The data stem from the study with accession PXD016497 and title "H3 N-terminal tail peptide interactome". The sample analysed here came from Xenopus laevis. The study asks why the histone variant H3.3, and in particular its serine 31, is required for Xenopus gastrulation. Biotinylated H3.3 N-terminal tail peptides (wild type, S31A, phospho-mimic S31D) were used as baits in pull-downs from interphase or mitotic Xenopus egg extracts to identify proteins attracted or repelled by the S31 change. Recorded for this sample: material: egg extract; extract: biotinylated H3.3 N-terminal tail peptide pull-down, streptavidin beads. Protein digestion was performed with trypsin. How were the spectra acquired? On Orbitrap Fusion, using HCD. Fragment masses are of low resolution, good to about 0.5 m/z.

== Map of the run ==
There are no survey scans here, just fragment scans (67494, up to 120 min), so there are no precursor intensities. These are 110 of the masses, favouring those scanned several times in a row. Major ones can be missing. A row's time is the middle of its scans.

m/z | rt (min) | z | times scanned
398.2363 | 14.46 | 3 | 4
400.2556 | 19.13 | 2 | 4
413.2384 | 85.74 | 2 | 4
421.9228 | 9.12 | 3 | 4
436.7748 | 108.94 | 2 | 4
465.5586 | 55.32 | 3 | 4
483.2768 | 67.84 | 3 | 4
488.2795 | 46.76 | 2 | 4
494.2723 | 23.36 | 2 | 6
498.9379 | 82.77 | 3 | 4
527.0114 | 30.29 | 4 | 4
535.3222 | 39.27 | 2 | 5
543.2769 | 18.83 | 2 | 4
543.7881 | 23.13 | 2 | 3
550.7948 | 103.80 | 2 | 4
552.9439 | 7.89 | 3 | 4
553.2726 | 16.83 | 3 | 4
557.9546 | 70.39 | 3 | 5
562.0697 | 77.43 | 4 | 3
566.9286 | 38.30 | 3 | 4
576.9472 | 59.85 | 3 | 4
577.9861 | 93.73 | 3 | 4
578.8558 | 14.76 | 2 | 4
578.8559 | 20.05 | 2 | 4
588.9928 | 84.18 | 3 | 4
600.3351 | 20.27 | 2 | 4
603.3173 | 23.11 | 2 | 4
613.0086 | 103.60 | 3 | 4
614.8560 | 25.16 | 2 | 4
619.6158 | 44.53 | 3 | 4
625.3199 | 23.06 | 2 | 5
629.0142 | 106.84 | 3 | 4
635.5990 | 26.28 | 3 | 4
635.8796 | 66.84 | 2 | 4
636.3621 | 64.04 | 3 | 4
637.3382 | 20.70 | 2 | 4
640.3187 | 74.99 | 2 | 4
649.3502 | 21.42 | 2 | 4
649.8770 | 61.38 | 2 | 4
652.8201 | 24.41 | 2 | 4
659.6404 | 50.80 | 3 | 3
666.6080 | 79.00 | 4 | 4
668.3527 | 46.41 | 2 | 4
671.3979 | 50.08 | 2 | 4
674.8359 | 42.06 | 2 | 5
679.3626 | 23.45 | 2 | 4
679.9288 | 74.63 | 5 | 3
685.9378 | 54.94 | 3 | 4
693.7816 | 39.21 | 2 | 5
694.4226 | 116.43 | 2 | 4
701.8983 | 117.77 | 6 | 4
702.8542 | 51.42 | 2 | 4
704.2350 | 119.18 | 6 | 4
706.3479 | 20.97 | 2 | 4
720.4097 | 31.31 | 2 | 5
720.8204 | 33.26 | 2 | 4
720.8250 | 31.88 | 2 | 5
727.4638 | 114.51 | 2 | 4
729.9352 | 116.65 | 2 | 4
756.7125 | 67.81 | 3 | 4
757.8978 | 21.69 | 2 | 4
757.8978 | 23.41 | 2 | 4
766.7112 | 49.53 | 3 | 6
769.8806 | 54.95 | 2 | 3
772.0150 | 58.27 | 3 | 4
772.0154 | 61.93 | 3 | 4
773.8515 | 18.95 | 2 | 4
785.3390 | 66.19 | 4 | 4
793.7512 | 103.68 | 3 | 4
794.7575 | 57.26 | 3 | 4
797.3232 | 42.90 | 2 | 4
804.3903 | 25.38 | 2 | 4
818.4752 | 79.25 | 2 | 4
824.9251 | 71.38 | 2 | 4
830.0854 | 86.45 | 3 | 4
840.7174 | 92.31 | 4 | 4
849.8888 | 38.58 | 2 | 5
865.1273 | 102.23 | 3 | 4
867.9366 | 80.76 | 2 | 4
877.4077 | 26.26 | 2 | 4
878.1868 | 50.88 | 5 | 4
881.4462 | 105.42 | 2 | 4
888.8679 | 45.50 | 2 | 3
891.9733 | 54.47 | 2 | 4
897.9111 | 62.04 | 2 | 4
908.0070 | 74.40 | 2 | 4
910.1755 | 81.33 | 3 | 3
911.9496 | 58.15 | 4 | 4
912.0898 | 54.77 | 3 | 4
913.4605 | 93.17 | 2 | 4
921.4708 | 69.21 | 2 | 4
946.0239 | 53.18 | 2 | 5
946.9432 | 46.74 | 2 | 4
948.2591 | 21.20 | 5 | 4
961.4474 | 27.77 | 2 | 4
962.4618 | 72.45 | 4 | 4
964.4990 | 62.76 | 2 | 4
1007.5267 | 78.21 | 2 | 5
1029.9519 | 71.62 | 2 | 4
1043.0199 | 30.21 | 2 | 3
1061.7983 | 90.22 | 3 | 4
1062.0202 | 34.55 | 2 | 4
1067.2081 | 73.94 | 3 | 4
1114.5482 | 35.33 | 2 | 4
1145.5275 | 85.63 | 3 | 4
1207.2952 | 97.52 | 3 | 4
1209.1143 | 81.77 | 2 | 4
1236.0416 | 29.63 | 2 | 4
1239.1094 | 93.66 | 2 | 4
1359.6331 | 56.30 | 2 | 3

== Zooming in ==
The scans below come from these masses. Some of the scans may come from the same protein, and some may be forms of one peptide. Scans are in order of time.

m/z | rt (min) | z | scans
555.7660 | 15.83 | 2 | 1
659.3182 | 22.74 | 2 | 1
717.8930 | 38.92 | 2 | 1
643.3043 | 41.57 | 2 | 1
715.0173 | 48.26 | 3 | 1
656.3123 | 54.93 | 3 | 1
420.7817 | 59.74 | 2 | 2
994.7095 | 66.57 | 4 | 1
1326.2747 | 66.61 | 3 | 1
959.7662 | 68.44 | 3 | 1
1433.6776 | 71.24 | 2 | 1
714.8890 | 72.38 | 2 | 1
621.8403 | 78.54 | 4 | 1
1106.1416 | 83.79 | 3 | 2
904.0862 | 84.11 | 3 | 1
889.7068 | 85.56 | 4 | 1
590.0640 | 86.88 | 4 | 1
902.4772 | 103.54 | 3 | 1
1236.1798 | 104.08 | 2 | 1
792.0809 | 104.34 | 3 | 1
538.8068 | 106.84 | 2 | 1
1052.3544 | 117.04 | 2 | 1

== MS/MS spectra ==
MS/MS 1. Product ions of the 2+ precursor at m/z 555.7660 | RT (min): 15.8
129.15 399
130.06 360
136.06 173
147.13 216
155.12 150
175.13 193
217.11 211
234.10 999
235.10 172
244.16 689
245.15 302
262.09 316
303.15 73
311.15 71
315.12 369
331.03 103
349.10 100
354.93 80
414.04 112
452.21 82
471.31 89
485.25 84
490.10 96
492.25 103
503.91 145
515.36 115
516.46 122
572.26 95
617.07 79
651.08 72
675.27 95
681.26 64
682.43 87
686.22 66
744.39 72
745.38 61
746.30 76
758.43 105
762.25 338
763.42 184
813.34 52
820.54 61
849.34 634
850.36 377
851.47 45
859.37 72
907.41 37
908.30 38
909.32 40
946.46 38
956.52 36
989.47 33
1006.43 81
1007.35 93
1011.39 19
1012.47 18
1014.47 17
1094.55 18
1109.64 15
Sequence: NFSSCSAVAPK
Probability correct: 99%
Identified fragments: 147.13 y1 +K, 244.16 y2 +P, 315.12 y3 +A, 485.25 y5 +AV, 572.26 y6 +S, 675.27 y7 +C, 762.25 y8 +S, 849.34 y9 +S, 262.09 b2 +NF, 349.10 b3 +S, 129.15 y1-H2O, 744.39 y8-H2O, 331.03 b3-H2O, 946.46 b10-H2O, 234.10 a2, 763.42 y8 13C, 850.36 y9 13C

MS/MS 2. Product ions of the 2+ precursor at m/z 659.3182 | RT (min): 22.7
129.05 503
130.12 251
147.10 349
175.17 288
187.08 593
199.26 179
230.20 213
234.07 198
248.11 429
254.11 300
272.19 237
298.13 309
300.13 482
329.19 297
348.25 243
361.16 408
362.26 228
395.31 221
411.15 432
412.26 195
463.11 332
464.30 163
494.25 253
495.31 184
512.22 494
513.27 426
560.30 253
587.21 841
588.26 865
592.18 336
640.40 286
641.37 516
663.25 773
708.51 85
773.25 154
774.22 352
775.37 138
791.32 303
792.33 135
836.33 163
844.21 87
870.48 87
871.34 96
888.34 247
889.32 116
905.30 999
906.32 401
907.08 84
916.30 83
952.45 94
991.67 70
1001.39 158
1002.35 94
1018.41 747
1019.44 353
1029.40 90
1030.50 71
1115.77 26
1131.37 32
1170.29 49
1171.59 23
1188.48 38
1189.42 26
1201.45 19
Sequence: EGILNQAEDNSK
Probability correct: 99%
Source protein: Peroxisomal membrane protein PEX16 (pex16, Q6INN0)
Identified fragments: 147.10 y1 +K, 234.07 y2 +S, 348.25 y3 +N, 463.11 y4 +D, 592.18 y5 +E, 663.25 y6 +A, 791.32 y7 +Q, 905.30 y8 +N, 1018.41 y9 +L, 1131.37 y10 +I, 1188.48 y11 +G, 187.08 b2 +EG, 300.13 b3 +I, 129.05 y1-H2O, 773.25 y7-H2O, 888.34 y8-NH3, 1001.39 y9-NH3, 395.31 b4-H2O, 952.45 b9-H2O, 272.19 a3, 792.33 y7 13C, 889.32 y8-NH3 13C, 906.32 y8 13C, 1002.35 y9-NH3 13C, 1019.44 y9 13C, 1189.42 y11 13C

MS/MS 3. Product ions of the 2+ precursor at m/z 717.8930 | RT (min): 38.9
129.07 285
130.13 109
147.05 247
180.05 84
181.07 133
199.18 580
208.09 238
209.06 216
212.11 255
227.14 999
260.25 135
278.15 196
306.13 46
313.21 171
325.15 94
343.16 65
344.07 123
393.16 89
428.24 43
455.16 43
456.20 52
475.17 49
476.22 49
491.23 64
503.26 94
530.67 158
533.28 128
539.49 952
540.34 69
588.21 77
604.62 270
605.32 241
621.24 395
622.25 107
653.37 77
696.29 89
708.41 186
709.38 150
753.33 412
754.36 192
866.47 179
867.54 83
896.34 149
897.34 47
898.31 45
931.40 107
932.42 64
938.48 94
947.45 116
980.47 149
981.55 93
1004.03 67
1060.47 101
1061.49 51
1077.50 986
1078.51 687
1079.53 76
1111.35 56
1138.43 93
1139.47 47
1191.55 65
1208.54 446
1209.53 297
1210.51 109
Sequence: LIPDVNSRVYMK
Probability correct: 99%
Source protein: Extracellular tyrosine-protein kinase PKDCC (pkdcc.L, A0A1L8F9V9)
Identified fragments: 147.05 y1 +K, 278.15 y2 +M, 696.29 y5 +RVY, 1111.35 y9, 1208.54 y10 +P, 227.14 b2 +LI, 129.07 y1-H2O, 260.25 y2-H2O, 1191.55 y10-NH3, 306.13 b3-H2O, 199.18 a2, 1209.53 y10 13C

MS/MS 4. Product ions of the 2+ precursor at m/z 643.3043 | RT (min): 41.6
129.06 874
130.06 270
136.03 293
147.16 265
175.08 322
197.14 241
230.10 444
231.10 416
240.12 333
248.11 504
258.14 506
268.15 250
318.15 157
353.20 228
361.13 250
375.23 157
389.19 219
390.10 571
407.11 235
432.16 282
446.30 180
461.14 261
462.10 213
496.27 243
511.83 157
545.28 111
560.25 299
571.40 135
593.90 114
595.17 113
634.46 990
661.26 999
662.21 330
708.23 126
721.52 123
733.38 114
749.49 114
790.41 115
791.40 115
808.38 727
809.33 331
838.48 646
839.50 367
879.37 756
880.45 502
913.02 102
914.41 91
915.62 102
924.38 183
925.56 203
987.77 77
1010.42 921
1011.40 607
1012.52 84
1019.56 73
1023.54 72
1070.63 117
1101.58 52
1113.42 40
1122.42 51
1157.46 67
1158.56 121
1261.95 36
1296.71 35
Sequence: QFMAFTQAGER
Probability correct: 99%
Source protein: DCN1-like protein (dcun1d2.S, Q66IU5)
Identified fragments: 175.08 y1 +R, 361.13 y3 +GE, 432.16 y4 +A, 560.25 y5 +Q, 661.26 y6 +T, 808.38 y7 +F, 879.37 y8 +A, 1010.42 y9 +M, 1157.46 y10 +F, 407.11 b3 +QFM, 790.41 y7-H2O, 791.40 y7-NH3, 258.14 b2-H2O, 389.19 b3-H2O, 390.10 b3-NH3, 461.14 b4-NH3, 708.23 b6-H2O, 248.11 a2, 634.46 prec-H2O++, 662.21 y6 13C, 809.33 y7 13C, 880.45 y8 13C, 1011.40 y9 13C

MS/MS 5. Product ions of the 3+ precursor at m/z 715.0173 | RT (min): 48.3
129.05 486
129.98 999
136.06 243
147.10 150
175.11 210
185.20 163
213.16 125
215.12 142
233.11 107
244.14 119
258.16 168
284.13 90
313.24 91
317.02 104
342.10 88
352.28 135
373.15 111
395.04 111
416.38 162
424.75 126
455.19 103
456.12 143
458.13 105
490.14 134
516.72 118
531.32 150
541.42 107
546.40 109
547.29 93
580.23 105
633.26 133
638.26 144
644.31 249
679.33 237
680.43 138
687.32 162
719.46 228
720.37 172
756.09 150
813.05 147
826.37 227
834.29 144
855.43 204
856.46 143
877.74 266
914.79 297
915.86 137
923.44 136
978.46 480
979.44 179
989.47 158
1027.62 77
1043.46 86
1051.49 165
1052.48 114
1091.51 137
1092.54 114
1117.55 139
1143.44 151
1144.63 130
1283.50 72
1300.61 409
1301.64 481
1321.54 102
Sequence: KEFIDGMTELGSDSTDKLR isolated at M+1
Probability correct: 99%
Source protein: DCN1-like protein (dcun1d2.S, Q66IU5)
Identified fragments: 175.11 y1 +R, 416.38 y3 +KL, 531.32 y4 +D, 719.46 y6 +ST, 834.29 y7 +D, 978.46 y9 +GS, 1091.51 y10 +L, 546.40 y10++, 1321.54 y12 +TE, 813.05 y15++ +DGM, 580.23 y16+++ +I, 258.16 b2 +KE, 129.98 b2++, 633.26 b5 +FID, 1051.49 b9, 756.09 b14++, 979.44 y9 13C, 1052.48 b9 13C, 1092.54 y10 13C

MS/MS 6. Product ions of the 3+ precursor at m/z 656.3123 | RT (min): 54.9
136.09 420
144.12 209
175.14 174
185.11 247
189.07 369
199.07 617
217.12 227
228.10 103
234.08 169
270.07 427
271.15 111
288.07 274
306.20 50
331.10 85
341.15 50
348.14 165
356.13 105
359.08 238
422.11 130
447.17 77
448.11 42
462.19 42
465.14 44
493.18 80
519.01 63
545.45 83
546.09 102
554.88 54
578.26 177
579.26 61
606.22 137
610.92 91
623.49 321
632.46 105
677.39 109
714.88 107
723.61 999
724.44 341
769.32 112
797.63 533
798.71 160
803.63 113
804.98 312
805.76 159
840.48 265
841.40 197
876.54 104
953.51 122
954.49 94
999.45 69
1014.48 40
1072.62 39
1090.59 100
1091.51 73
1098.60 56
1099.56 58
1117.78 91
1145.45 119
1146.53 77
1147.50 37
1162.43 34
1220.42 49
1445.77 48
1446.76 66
Sequence: DTAAYPEEHLYVMVNSK
Probability correct: 99%
Source protein: Methylosome subunit pICln (clns1a, P54106)
Identified fragments: 234.08 y2 +SK, 348.14 y3 +N, 447.17 y4 +V, 578.26 y5 +M, 677.39 y6 +V, 953.51 y8 +LY, 1090.59 y9 +H, 546.09 y9++, 1445.77 y12 +PEE, 723.61 y12++, 804.98 y13++ +Y, 288.07 b3 +DTA, 359.08 b4 +A, 1014.48 b9, 1072.62 y9-H2O, 199.07 b2-H2O, 270.07 b3-H2O, 341.15 b4-H2O, 189.07 a2, 217.12 b2 or y2-NH3, 331.10 y3-NH3 or a4, 840.48 y7 or y14++, 136.09 immonium Y, 579.26 y5 13C, 954.49 y8 13C, 1091.51 y9 13C

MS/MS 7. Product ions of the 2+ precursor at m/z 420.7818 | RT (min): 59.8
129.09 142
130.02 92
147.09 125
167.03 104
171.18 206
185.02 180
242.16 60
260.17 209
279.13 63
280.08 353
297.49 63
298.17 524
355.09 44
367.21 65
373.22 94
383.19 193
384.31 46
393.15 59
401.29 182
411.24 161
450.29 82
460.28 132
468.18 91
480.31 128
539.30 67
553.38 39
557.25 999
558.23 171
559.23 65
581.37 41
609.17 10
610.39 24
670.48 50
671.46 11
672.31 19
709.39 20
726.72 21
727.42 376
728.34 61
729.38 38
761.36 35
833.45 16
Sequence: IGIPSLLK
Probability correct: 99%
Source protein: Nucleoporin NDC1 (ndc1, Q6AX31)
Identified fragments: 147.09 y1 +K, 260.17 y2 +L, 373.22 y3 +L, 460.28 y4 +S, 557.25 y5 +P, 279.13 y5++, 670.48 y6 +I, 727.42 y7 +G, 171.18 b2 +IG, 468.18 b5 +IPS, 581.37 b6 +L, 129.09 y1-H2O, 242.16 y2-H2O, 539.30 y5-H2O, 709.39 y7-H2O, 450.29 b5-H2O, 553.38 a6, 558.23 y5 13C, 671.46 y6 13C, 728.34 y7 13C

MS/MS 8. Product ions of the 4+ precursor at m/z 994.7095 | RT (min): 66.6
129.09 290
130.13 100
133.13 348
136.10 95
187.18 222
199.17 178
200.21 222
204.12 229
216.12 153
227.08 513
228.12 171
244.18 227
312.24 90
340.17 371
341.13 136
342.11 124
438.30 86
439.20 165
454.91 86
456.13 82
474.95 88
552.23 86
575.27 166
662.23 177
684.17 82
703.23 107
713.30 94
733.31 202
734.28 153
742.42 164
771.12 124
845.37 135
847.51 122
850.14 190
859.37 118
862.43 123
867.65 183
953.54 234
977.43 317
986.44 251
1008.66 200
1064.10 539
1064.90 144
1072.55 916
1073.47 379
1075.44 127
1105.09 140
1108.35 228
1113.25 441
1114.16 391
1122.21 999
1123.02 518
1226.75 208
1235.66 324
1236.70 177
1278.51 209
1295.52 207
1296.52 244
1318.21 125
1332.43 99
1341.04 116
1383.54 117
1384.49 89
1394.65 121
Sequence: QVLDSKASKPEDIEEEDDDVPELVGNFDEASKNEAN
Probability correct: 90%
Source protein: Transcription factor BTF3 homolog 4 (btf3l4, Q4KLF5)
Identified fragments: 133.13 y1 +N, 204.12 y2 +A, 575.27 y5 +KNE, 662.23 y6 +S, 733.31 y7 +A, 862.43 y8 +E, 977.43 y9 +D, 1295.52 y12 +GNF, 1394.65 y13 +V, 867.65 y16++ +PEL, 742.42 b7, 771.12 b14++, 1072.55 b19++, 1122.21 b20++ +V, 1341.04 b24++, 845.37 y8-NH3, 1278.51 y12-NH3, 438.30 b4-H2O, 439.20 b4-NH3, 1113.25 b20-H2O++, 200.21 a2

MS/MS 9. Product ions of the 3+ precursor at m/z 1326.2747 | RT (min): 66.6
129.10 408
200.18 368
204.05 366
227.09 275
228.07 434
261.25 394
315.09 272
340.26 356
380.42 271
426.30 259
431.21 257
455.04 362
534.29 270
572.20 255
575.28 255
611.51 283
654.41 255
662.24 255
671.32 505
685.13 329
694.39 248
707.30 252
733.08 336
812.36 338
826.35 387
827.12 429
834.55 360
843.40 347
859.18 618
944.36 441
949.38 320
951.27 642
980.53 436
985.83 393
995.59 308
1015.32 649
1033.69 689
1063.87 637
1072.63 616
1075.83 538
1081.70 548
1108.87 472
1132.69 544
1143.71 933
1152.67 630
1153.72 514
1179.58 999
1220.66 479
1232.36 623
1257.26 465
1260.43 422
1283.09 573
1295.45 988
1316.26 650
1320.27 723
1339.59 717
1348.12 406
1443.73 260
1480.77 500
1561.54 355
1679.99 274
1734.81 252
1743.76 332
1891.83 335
Sequence: QVLDSKASKPEDIEEEDDDVPELVGNFDEASKNEAN isolated at M+1
Probability correct: 85%
Alternatives: something unlisted (confidence 15%)
Source protein: Transcription factor BTF3 homolog 4 (btf3l4, Q4KLF5)
Identified fragments: 204.05 y2 +AN, 575.28 y5 +KNE, 662.24 y6 +S, 733.08 y7 +A, 1295.45 y12, 1283.09 y23++, 1339.59 y24++ +I, 228.07 b2 +QV, 671.32 b6, 1015.32 b18++, 1072.63 b19++ +D, 315.09 y3-H2O, 654.41 b6-NH3, 200.18 a2, 1320.27 prec-H2O+++

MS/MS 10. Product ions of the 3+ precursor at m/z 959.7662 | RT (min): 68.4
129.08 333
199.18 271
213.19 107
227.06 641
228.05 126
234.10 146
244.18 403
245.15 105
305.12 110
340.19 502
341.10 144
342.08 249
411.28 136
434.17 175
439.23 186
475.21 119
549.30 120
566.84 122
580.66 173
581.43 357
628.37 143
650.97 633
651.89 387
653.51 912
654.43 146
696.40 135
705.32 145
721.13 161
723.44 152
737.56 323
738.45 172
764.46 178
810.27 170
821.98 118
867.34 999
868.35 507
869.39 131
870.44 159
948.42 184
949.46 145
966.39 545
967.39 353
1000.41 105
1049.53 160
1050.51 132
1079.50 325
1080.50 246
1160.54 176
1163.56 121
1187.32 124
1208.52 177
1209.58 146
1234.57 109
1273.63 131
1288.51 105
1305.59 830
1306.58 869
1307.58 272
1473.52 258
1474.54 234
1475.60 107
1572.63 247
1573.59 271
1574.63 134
Sequence: ASKPEDIEEEDDDVPELVGNFDEASK
Probability correct: 99%
Source protein: Transcription factor BTF3 homolog 4 (btf3l4, Q4KLF5)
Identified fragments: 234.10 y2 +SK, 305.12 y3 +A, 434.17 y4 +E, 549.30 y5 +D, 696.40 y6 +F, 810.27 y7 +N, 867.34 y8 +G, 966.39 y9 +V, 1079.50 y10 +L, 1208.52 y11 +E, 1305.59 y12 +P, 653.51 y12++, 628.37 b6, 870.44 b8 +IE, 1473.52 b13, 737.56 b13++, 1572.63 b14 +V, 129.08 y1-H2O, 948.42 y9-H2O, 1288.51 y12-NH3, 868.35 y8 13C, 967.39 y9 13C, 1080.50 y10 13C, 1209.58 y11 13C, 1474.54 b13 13C, 1573.59 b14 13C

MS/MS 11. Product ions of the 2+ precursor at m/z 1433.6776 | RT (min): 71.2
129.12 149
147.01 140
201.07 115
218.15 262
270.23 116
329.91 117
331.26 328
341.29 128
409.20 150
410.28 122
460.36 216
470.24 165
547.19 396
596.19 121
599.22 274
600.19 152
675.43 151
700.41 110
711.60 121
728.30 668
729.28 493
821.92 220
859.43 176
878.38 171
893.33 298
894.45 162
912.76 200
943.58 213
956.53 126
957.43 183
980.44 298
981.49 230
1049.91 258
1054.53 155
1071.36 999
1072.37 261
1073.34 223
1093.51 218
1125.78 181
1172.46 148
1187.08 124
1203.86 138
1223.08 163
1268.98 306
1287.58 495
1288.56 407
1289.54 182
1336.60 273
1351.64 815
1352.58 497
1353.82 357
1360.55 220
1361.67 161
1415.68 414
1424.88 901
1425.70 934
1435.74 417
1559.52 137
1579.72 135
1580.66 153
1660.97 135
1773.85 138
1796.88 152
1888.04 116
Sequence: RIAEEEPMDTDQGSTLLSSMQSEIAK
Probability correct: 99%
Source protein: Ubiquitin carboxyl-terminal hydrolase (uchl5.L, Q0D260)
Identified fragments: 147.01 y1 +K, 218.15 y2 +A, 331.26 y3 +I, 460.36 y4 +E, 547.19 y5 +S, 675.43 y6 +Q, 893.33 y8 +SM, 980.44 y9 +S, 1093.51 y10 +L, 1579.72 y15, 270.23 b2 +RI, 341.29 b3 +A, 470.24 b4 +E, 599.22 b5 +E, 728.30 b6 +E, 956.53 b8 +PM, 1071.36 b9 +D, 1172.46 b10 +T, 1287.58 b11 +D, 1415.68 b12 +Q, 1559.52 b14 +GS, 1773.85 b16 +TL, 1268.98 b23++, 1360.55 b25++ +IA, 201.07 y2-NH3, 1054.53 b9-NH3, 700.41 a6, 129.12 a1 or y1-H2O, 1424.88 prec-H2O++, 894.45 y8 13C, 981.49 y9 13C, 1072.37 b9 13C, 1288.56 b11 13C, 1580.66 y15 13C

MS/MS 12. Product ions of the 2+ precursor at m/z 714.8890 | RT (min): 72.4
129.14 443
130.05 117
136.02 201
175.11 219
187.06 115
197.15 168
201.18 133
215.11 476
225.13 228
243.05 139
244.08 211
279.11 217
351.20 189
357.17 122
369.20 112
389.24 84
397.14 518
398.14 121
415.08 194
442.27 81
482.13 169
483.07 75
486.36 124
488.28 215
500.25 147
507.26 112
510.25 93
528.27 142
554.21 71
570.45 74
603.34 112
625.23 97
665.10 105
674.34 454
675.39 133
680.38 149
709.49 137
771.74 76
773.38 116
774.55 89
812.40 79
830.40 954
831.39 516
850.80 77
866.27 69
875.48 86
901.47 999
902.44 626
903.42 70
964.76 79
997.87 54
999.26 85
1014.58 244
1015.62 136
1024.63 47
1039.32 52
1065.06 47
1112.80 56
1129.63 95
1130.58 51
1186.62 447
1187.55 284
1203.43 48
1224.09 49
Sequence: EIGDIAGVADVTIR
Probability correct: 99%
Source protein: Transcription initiation factor IIB (gtf2b, P29054)
Identified fragments: 175.11 y1 +R, 389.24 y3 +TI, 488.28 y4 +V, 603.34 y5 +D, 674.34 y6 +A, 773.38 y7 +V, 830.40 y8 +G, 901.47 y9 +A, 1014.58 y10 +I, 1129.63 y11 +D, 1186.62 y12 +G, 243.05 b2 +EI, 415.08 b4 +GD, 528.27 b5 +I, 812.40 y8-H2O, 225.13 b2-H2O, 397.14 b4-H2O, 510.25 b5-H2O, 215.11 a2, 500.25 a5, 398.14 b4-H2O 13C, 675.39 y6 13C, 831.39 y8 13C, 902.44 y9 13C, 1015.62 y10 13C, 1130.58 y11 13C, 1187.55 y12 13C

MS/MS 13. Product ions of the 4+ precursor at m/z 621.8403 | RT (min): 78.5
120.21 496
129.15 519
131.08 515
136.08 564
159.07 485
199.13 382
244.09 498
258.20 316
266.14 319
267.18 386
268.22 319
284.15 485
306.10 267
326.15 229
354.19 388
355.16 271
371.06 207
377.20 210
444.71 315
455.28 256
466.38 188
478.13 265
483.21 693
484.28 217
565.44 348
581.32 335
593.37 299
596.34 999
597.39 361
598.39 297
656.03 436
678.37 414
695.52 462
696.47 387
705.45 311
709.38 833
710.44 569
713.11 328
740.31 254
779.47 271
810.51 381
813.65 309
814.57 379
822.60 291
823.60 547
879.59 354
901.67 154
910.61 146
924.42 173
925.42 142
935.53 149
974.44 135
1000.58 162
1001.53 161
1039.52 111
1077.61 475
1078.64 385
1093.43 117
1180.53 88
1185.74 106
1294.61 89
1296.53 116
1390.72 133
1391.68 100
Sequence: QELLDQLETSHLPASILLAQHK
Probability correct: 99%
Source protein: CDK-activating kinase assembly factor MAT1 (mnat1, P51951)
Identified fragments: 284.15 y2 +HK, 483.21 y4 +AQ, 596.34 y5 +L, 709.38 y6 +L, 455.28 y8++ +SI, 1077.61 y10 +PA, 879.59 y16++, 705.45 y19+++ +LDQ, 258.20 b2 +QE, 371.06 b3 +L, 1294.61 b11, 129.15 y1-H2O, 266.14 y2-H2O, 354.19 b3-NH3, 581.32 b5-H2O, 695.52 b12-H2O++, 779.47 b14-H2O++, 597.39 y5 13C, 1078.64 y10 13C

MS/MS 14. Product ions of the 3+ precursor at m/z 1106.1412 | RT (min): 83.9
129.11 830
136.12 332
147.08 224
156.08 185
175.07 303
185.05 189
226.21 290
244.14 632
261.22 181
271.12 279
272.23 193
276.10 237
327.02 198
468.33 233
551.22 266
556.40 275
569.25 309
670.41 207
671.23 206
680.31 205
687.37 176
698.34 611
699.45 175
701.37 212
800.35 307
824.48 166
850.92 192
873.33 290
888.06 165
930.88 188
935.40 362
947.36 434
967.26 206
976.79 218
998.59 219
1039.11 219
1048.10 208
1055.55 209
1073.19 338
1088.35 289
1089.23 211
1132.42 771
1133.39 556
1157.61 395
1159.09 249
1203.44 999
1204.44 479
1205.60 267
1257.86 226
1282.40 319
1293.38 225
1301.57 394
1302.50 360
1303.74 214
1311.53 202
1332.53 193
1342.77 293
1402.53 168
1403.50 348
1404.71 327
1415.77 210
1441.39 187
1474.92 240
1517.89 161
Sequence: TEGPALEPEDGMDVENTQTVAGQFEDADVDH
Probability correct: 99%
Source protein: Methylosome subunit pICln (clns1a, P54106)
Identified fragments: 156.08 y1 +H, 271.12 y2 +D, 136.12 y2++, 671.23 y6, 800.35 y7 +E, 947.36 y8 +F, 1132.42 y10 +GQ, 1203.44 y11 +A, 1302.50 y12 +V, 1403.50 y13 +T, 569.25 b6, 698.34 b7 +E, 551.22 b6-H2O, 680.31 b7-H2O, 699.45 b7 13C, 1133.39 y10 13C, 1204.44 y11 13C

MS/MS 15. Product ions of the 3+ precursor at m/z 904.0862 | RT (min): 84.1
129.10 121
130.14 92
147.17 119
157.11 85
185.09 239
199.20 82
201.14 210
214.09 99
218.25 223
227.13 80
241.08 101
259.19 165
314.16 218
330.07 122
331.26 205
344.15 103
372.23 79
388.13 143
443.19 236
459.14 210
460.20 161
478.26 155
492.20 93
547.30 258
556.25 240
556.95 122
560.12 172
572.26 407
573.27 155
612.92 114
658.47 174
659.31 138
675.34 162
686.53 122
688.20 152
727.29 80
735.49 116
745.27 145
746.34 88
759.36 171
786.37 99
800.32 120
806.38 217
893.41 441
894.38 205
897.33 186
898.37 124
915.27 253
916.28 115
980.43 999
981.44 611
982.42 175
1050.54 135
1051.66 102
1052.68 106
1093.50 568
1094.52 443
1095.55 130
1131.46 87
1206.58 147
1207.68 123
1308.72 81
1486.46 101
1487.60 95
Against scan 11, the neutral mass is about 156.10 Da lighter. Shared peaks include that scan's y1, y2, y3, y5, y6, y8, y9 and y10. Moved by the same mass: scan 11's b3 to 185.09 (b2 here), b4 to 314.16 (b3 here), b5 to 443.19 (b4 here), b6 to 572.26 (b5 here), b8 to 800.32 (b7 here).
Sequence: IAEEEPMDTDQGSTLLSSMQSEIAK
Probability correct: 99%
Source protein: Ubiquitin carboxyl-terminal hydrolase (uchl5.L, Q0D260)
Identified fragments: 147.17 y1 +K, 218.25 y2 +A, 331.26 y3 +I, 547.30 y5 +SE, 675.34 y6 +Q, 806.38 y7 +M, 893.41 y8 +S, 980.43 y9 +S, 1093.50 y10 +L, 1206.58 y11 +L, 185.09 b2 +IA, 314.16 b3 +E, 443.19 b4 +E, 572.26 b5 +E, 800.32 b7 +PM, 915.27 b8 +D, 1131.46 b10 +TD, 129.10 y1-H2O, 201.14 y2-NH3, 897.33 b8-H2O, 157.11 a2, 573.27 b5 13C, 894.38 y8 13C, 916.28 b8 13C, 981.44 y9 13C, 1094.52 y10 13C, 1207.68 y11 13C

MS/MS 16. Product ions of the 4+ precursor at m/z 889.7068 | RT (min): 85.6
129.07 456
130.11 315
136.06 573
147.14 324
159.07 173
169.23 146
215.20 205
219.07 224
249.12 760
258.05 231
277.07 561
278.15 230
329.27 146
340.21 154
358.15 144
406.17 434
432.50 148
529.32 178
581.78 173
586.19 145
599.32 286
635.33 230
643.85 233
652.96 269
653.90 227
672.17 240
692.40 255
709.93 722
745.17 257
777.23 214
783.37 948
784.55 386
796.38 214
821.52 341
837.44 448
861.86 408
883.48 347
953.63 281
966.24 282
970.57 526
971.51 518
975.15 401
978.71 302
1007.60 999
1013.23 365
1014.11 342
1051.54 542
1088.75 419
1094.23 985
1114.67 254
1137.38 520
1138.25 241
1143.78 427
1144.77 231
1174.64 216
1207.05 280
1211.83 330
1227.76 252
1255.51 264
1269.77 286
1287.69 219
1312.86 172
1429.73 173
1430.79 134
Sequence: LYELDGLKDGPIDLGPCKEDDWISAARPVIEK
Probability correct: 99%
Source protein: Ubiquitin carboxyl-terminal hydrolase (uchl5.L, Q0D260)
Identified fragments: 147.14 y1 +K, 883.48 y8, 970.57 y9 +S, 1269.77 y11 +WI, 635.33 y11++, 652.96 y17+++, 1007.60 y18++ +G, 672.17 y18+++, 709.93 y19+++ +L, 1255.51 y23++, 837.44 y23+++, 1312.86 y24++ +D, 975.15 y27+++ +GLK, 1013.23 y28+++ +D, 277.07 b2 +LY, 406.17 b3 +E, 1429.73 b13, 1143.78 b21++, 1137.38 b31+++, 129.07 y1-H2O, 258.05 y2-H2O, 249.12 a2, 1094.23 b30+++ or y30+++, 136.06 immonium Y, 159.07 immonium W, 1430.79 b13 13C

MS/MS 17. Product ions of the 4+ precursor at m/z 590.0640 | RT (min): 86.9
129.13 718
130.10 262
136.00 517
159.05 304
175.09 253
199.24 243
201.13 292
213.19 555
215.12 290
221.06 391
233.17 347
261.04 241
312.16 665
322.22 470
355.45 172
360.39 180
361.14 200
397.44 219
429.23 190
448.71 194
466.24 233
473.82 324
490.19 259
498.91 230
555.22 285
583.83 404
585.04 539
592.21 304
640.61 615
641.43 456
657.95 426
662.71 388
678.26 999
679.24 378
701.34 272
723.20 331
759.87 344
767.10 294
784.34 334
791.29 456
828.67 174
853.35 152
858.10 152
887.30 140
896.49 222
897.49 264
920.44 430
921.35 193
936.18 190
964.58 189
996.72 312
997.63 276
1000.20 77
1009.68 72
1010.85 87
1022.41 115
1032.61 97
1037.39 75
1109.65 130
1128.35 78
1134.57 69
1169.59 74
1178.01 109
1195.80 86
Sequence: RYNEDLELEDAIHTAILTLK
Probability correct: 98%
Source protein: Proteasome subunit alpha type-2 (psma2, P24495)
Identified fragments: 361.14 y3 +TLK, 896.49 y8, 448.71 y8++, 1009.68 y9 +I, 1195.80 y11 +DA, 662.71 y12++ +E, 784.34 y14++ +EL, 678.26 b5, 791.29 b6 +L, 920.44 b7 +E, 1134.57 a9, 129.13 a1 or y1-H2O, 136.00 immonium Y, 679.24 b5 13C, 921.35 b7 13C

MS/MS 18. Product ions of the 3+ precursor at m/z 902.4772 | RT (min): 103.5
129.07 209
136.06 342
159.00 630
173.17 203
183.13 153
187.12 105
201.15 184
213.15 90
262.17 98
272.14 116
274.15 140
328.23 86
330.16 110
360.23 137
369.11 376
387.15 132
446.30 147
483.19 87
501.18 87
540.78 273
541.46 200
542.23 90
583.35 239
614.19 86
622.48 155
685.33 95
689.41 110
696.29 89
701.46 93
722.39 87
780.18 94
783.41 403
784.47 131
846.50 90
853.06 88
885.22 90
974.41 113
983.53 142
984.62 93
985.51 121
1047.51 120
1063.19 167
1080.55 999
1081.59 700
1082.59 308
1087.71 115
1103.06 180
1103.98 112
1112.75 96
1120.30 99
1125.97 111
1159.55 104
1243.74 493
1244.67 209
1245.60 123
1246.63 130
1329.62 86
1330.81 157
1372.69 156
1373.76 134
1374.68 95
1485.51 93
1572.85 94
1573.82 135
Sequence: LSWLNGSGLGFSLEYPSISLHAISR isolated at M+1
Probability correct: 99%
Source protein: Methylosome subunit pICln (clns1a, P54106)
Identified fragments: 262.17 y2 +SR, 446.30 y4 +AI, 583.35 y5 +H, 696.29 y6 +L, 783.41 y7 +S, 983.53 y9 +SI, 1080.55 y10 +P, 540.78 y10++, 1243.74 y11 +Y, 622.48 y11++, 1372.69 y12 +E, 1572.85 y14 +SL, 974.41 y18++, 1103.06 y21++ +NGS, 1159.55 y22++ +L, 201.15 b2 +LS, 387.15 b3 +W, 614.19 b5 +LN, 985.51 b10, 183.13 b2-H2O, 369.11 b3-H2O, 722.39 b14-H2O++, 173.17 a2, 136.06 immonium Y, 159.00 immonium W, 784.47 y7 13C, 984.62 y9 13C, 1081.59 y10 13C, 1244.67 y11 13C, 1373.76 y12 13C

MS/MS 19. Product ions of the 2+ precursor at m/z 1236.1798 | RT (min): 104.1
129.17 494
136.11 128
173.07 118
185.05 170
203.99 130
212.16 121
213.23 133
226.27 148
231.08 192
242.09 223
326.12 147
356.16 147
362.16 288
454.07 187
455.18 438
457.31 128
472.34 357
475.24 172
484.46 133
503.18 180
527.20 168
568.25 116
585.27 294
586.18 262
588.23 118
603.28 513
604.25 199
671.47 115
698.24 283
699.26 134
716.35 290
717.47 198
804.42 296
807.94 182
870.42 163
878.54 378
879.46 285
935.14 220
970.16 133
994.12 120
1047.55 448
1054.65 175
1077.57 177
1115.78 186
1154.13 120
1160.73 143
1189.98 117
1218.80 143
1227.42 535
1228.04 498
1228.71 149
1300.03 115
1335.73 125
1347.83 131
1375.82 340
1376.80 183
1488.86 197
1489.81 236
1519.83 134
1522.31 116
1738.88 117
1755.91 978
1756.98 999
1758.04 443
Sequence: QITEMLPGILSQLGADSLTSLRK
Probability correct: 99%
Source protein: Transcription factor BTF3 homolog 4 (btf3l4, Q4KLF5)
Identified fragments: 503.18 y4, 717.47 y6 +LT, 804.42 y7 +S, 1047.55 y10 +GAD, 1160.73 y11 +L, 1375.82 y13 +SQ, 1488.86 y14 +L, 1755.91 y17 +PGI, 878.54 y17++, 935.14 y18++ +L, 1115.78 y21++ +TEM, 242.09 b2 +QI, 472.34 b4 +TE, 603.28 b5 +M, 716.35 b6 +L, 870.42 b8 +PG, 129.17 y1-H2O, 1738.88 y17-NH3, 326.12 b3-NH3, 455.18 b4-NH3, 585.27 b5-H2O, 698.24 b6-H2O, 1227.42 prec-H2O++, 1228.04 prec-NH3++, 1376.80 y13 13C, 1756.98 y17 13C

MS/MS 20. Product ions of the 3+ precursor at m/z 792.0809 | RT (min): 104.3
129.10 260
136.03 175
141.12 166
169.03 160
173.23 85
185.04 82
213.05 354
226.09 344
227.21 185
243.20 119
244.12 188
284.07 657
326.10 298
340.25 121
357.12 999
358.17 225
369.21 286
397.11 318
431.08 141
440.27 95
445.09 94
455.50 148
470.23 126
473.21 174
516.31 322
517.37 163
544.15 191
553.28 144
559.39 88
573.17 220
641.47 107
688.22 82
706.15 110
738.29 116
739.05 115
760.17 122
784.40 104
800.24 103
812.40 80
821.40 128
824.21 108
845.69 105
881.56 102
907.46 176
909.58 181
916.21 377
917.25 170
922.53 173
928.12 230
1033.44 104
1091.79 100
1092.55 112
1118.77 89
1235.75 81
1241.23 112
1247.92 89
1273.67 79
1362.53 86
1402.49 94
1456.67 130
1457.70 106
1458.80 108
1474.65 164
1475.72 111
Sequence: APDLFPADFKFDTPVDKLPQL
Probability correct: 90%
Source protein: Transcription initiation factor IIB (gtf2b, P29054)
Identified fragments: 357.12 y3 +PQL, 470.23 y4 +L, 812.40 y7 +VDK, 909.58 y8 +P, 916.21 y16++, 169.03 b2 +AP, 284.07 b3 +D, 397.11 b4 +L, 544.15 b5 +F, 141.12 a2, 358.17 y3 13C

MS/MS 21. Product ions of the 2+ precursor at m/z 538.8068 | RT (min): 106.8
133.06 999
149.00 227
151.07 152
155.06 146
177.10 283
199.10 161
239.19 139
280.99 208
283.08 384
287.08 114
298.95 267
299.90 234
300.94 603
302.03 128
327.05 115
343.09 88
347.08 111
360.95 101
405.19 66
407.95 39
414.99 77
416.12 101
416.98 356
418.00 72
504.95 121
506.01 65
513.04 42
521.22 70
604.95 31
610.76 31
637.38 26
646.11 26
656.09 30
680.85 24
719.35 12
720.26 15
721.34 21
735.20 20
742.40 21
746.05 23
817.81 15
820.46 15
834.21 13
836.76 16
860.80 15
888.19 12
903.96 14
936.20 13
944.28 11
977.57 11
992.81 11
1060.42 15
Sequence: unassigned

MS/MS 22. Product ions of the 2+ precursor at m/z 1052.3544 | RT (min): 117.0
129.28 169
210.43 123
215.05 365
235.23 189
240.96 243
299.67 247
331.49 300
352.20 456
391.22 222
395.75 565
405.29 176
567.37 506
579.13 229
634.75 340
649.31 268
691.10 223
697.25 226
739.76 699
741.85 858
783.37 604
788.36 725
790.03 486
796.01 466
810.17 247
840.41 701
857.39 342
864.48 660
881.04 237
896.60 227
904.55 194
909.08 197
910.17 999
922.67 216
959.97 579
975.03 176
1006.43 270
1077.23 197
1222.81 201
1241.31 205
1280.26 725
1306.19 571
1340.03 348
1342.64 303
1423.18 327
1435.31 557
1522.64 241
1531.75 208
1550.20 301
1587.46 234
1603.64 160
Sequence: unidentified

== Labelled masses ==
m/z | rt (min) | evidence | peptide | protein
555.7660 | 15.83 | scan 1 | NFSSCSAVAPK | -
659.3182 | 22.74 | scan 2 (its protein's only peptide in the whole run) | EGILNQAEDNSK | pex16 (rests on one peptide)
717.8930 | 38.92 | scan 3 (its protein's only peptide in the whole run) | LIPDVNSRVYMK | pkdcc.L (rests on one peptide)
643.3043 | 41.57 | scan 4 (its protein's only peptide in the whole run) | QFMAFTQAGER | dcun1d2.S (rests on one peptide)
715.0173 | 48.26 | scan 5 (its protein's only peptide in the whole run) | KEFIDGMTELGSDSTDKLR isolated at M+1 | dcun1d2.S (rests on one peptide)
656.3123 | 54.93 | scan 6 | DTAAYPEEHLYVMVNSK | clns1a
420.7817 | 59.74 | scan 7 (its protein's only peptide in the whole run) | IGIPSLLK | ndc1 (rests on one peptide)
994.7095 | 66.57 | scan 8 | QVLDSKASKPEDIEEEDDDVPELVGNFDEASKNEAN | btf3l4
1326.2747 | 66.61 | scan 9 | QVLDSKASKPEDIEEEDDDVPELVGNFDEASKNEAN isolated at M+1 | btf3l4
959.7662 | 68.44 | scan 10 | ASKPEDIEEEDDDVPELVGNFDEASK | btf3l4
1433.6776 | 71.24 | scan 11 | RIAEEEPMDTDQGSTLLSSMQSEIAK | uchl5.L
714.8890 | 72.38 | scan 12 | EIGDIAGVADVTIR | gtf2b
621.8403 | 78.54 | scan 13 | QELLDQLETSHLPASILLAQHK | mnat1
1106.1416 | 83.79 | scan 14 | TEGPALEPEDGMDVENTQTVAGQFEDADVDH | clns1a
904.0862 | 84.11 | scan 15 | IAEEEPMDTDQGSTLLSSMQSEIAK | uchl5.L
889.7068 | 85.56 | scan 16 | LYELDGLKDGPIDLGPCKEDDWISAARPVIEK | uchl5.L
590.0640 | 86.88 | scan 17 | RYNEDLELEDAIHTAILTLK | psma2
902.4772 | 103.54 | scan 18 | LSWLNGSGLGFSLEYPSISLHAISR isolated at M+1 | clns1a
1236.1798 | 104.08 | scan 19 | QITEMLPGILSQLGADSLTSLRK | btf3l4
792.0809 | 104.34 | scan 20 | APDLFPADFKFDTPVDKLPQL | gtf2b
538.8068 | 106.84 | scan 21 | unlabelled | -
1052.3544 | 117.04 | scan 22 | unlabelled | -

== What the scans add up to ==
- Scans 4 and 5: 2 peptides of DCN1-like protein (dcun1d2.S, Q66IU5). These scans cover residues 14-24 and 120-138 of its 259 residues.
- Scans 6, 14 and 18: 3 peptides of Methylosome subunit pICln (clns1a, P54106). These scans cover residues 42-83 and 211-241 of its 241 residues.
- Scans 8, 9, 10 and 19: 3 peptides of Transcription factor BTF3 homolog 4 (btf3l4, Q4KLF5). These scans cover residues 93-115 and 123-158 of its 158 residues.
- Scans 11, 15 and 16: 3 peptides of Ubiquitin carboxyl-terminal hydrolase (uchl5.L, Q0D260). These scans cover residues 175-206 and 241-266 of its 329 residues.
- Scans 12 and 20: 2 peptides of Transcription initiation factor IIB (gtf2b, P29054). These scans cover residues 273-286 and 296-316 of its 316 residues.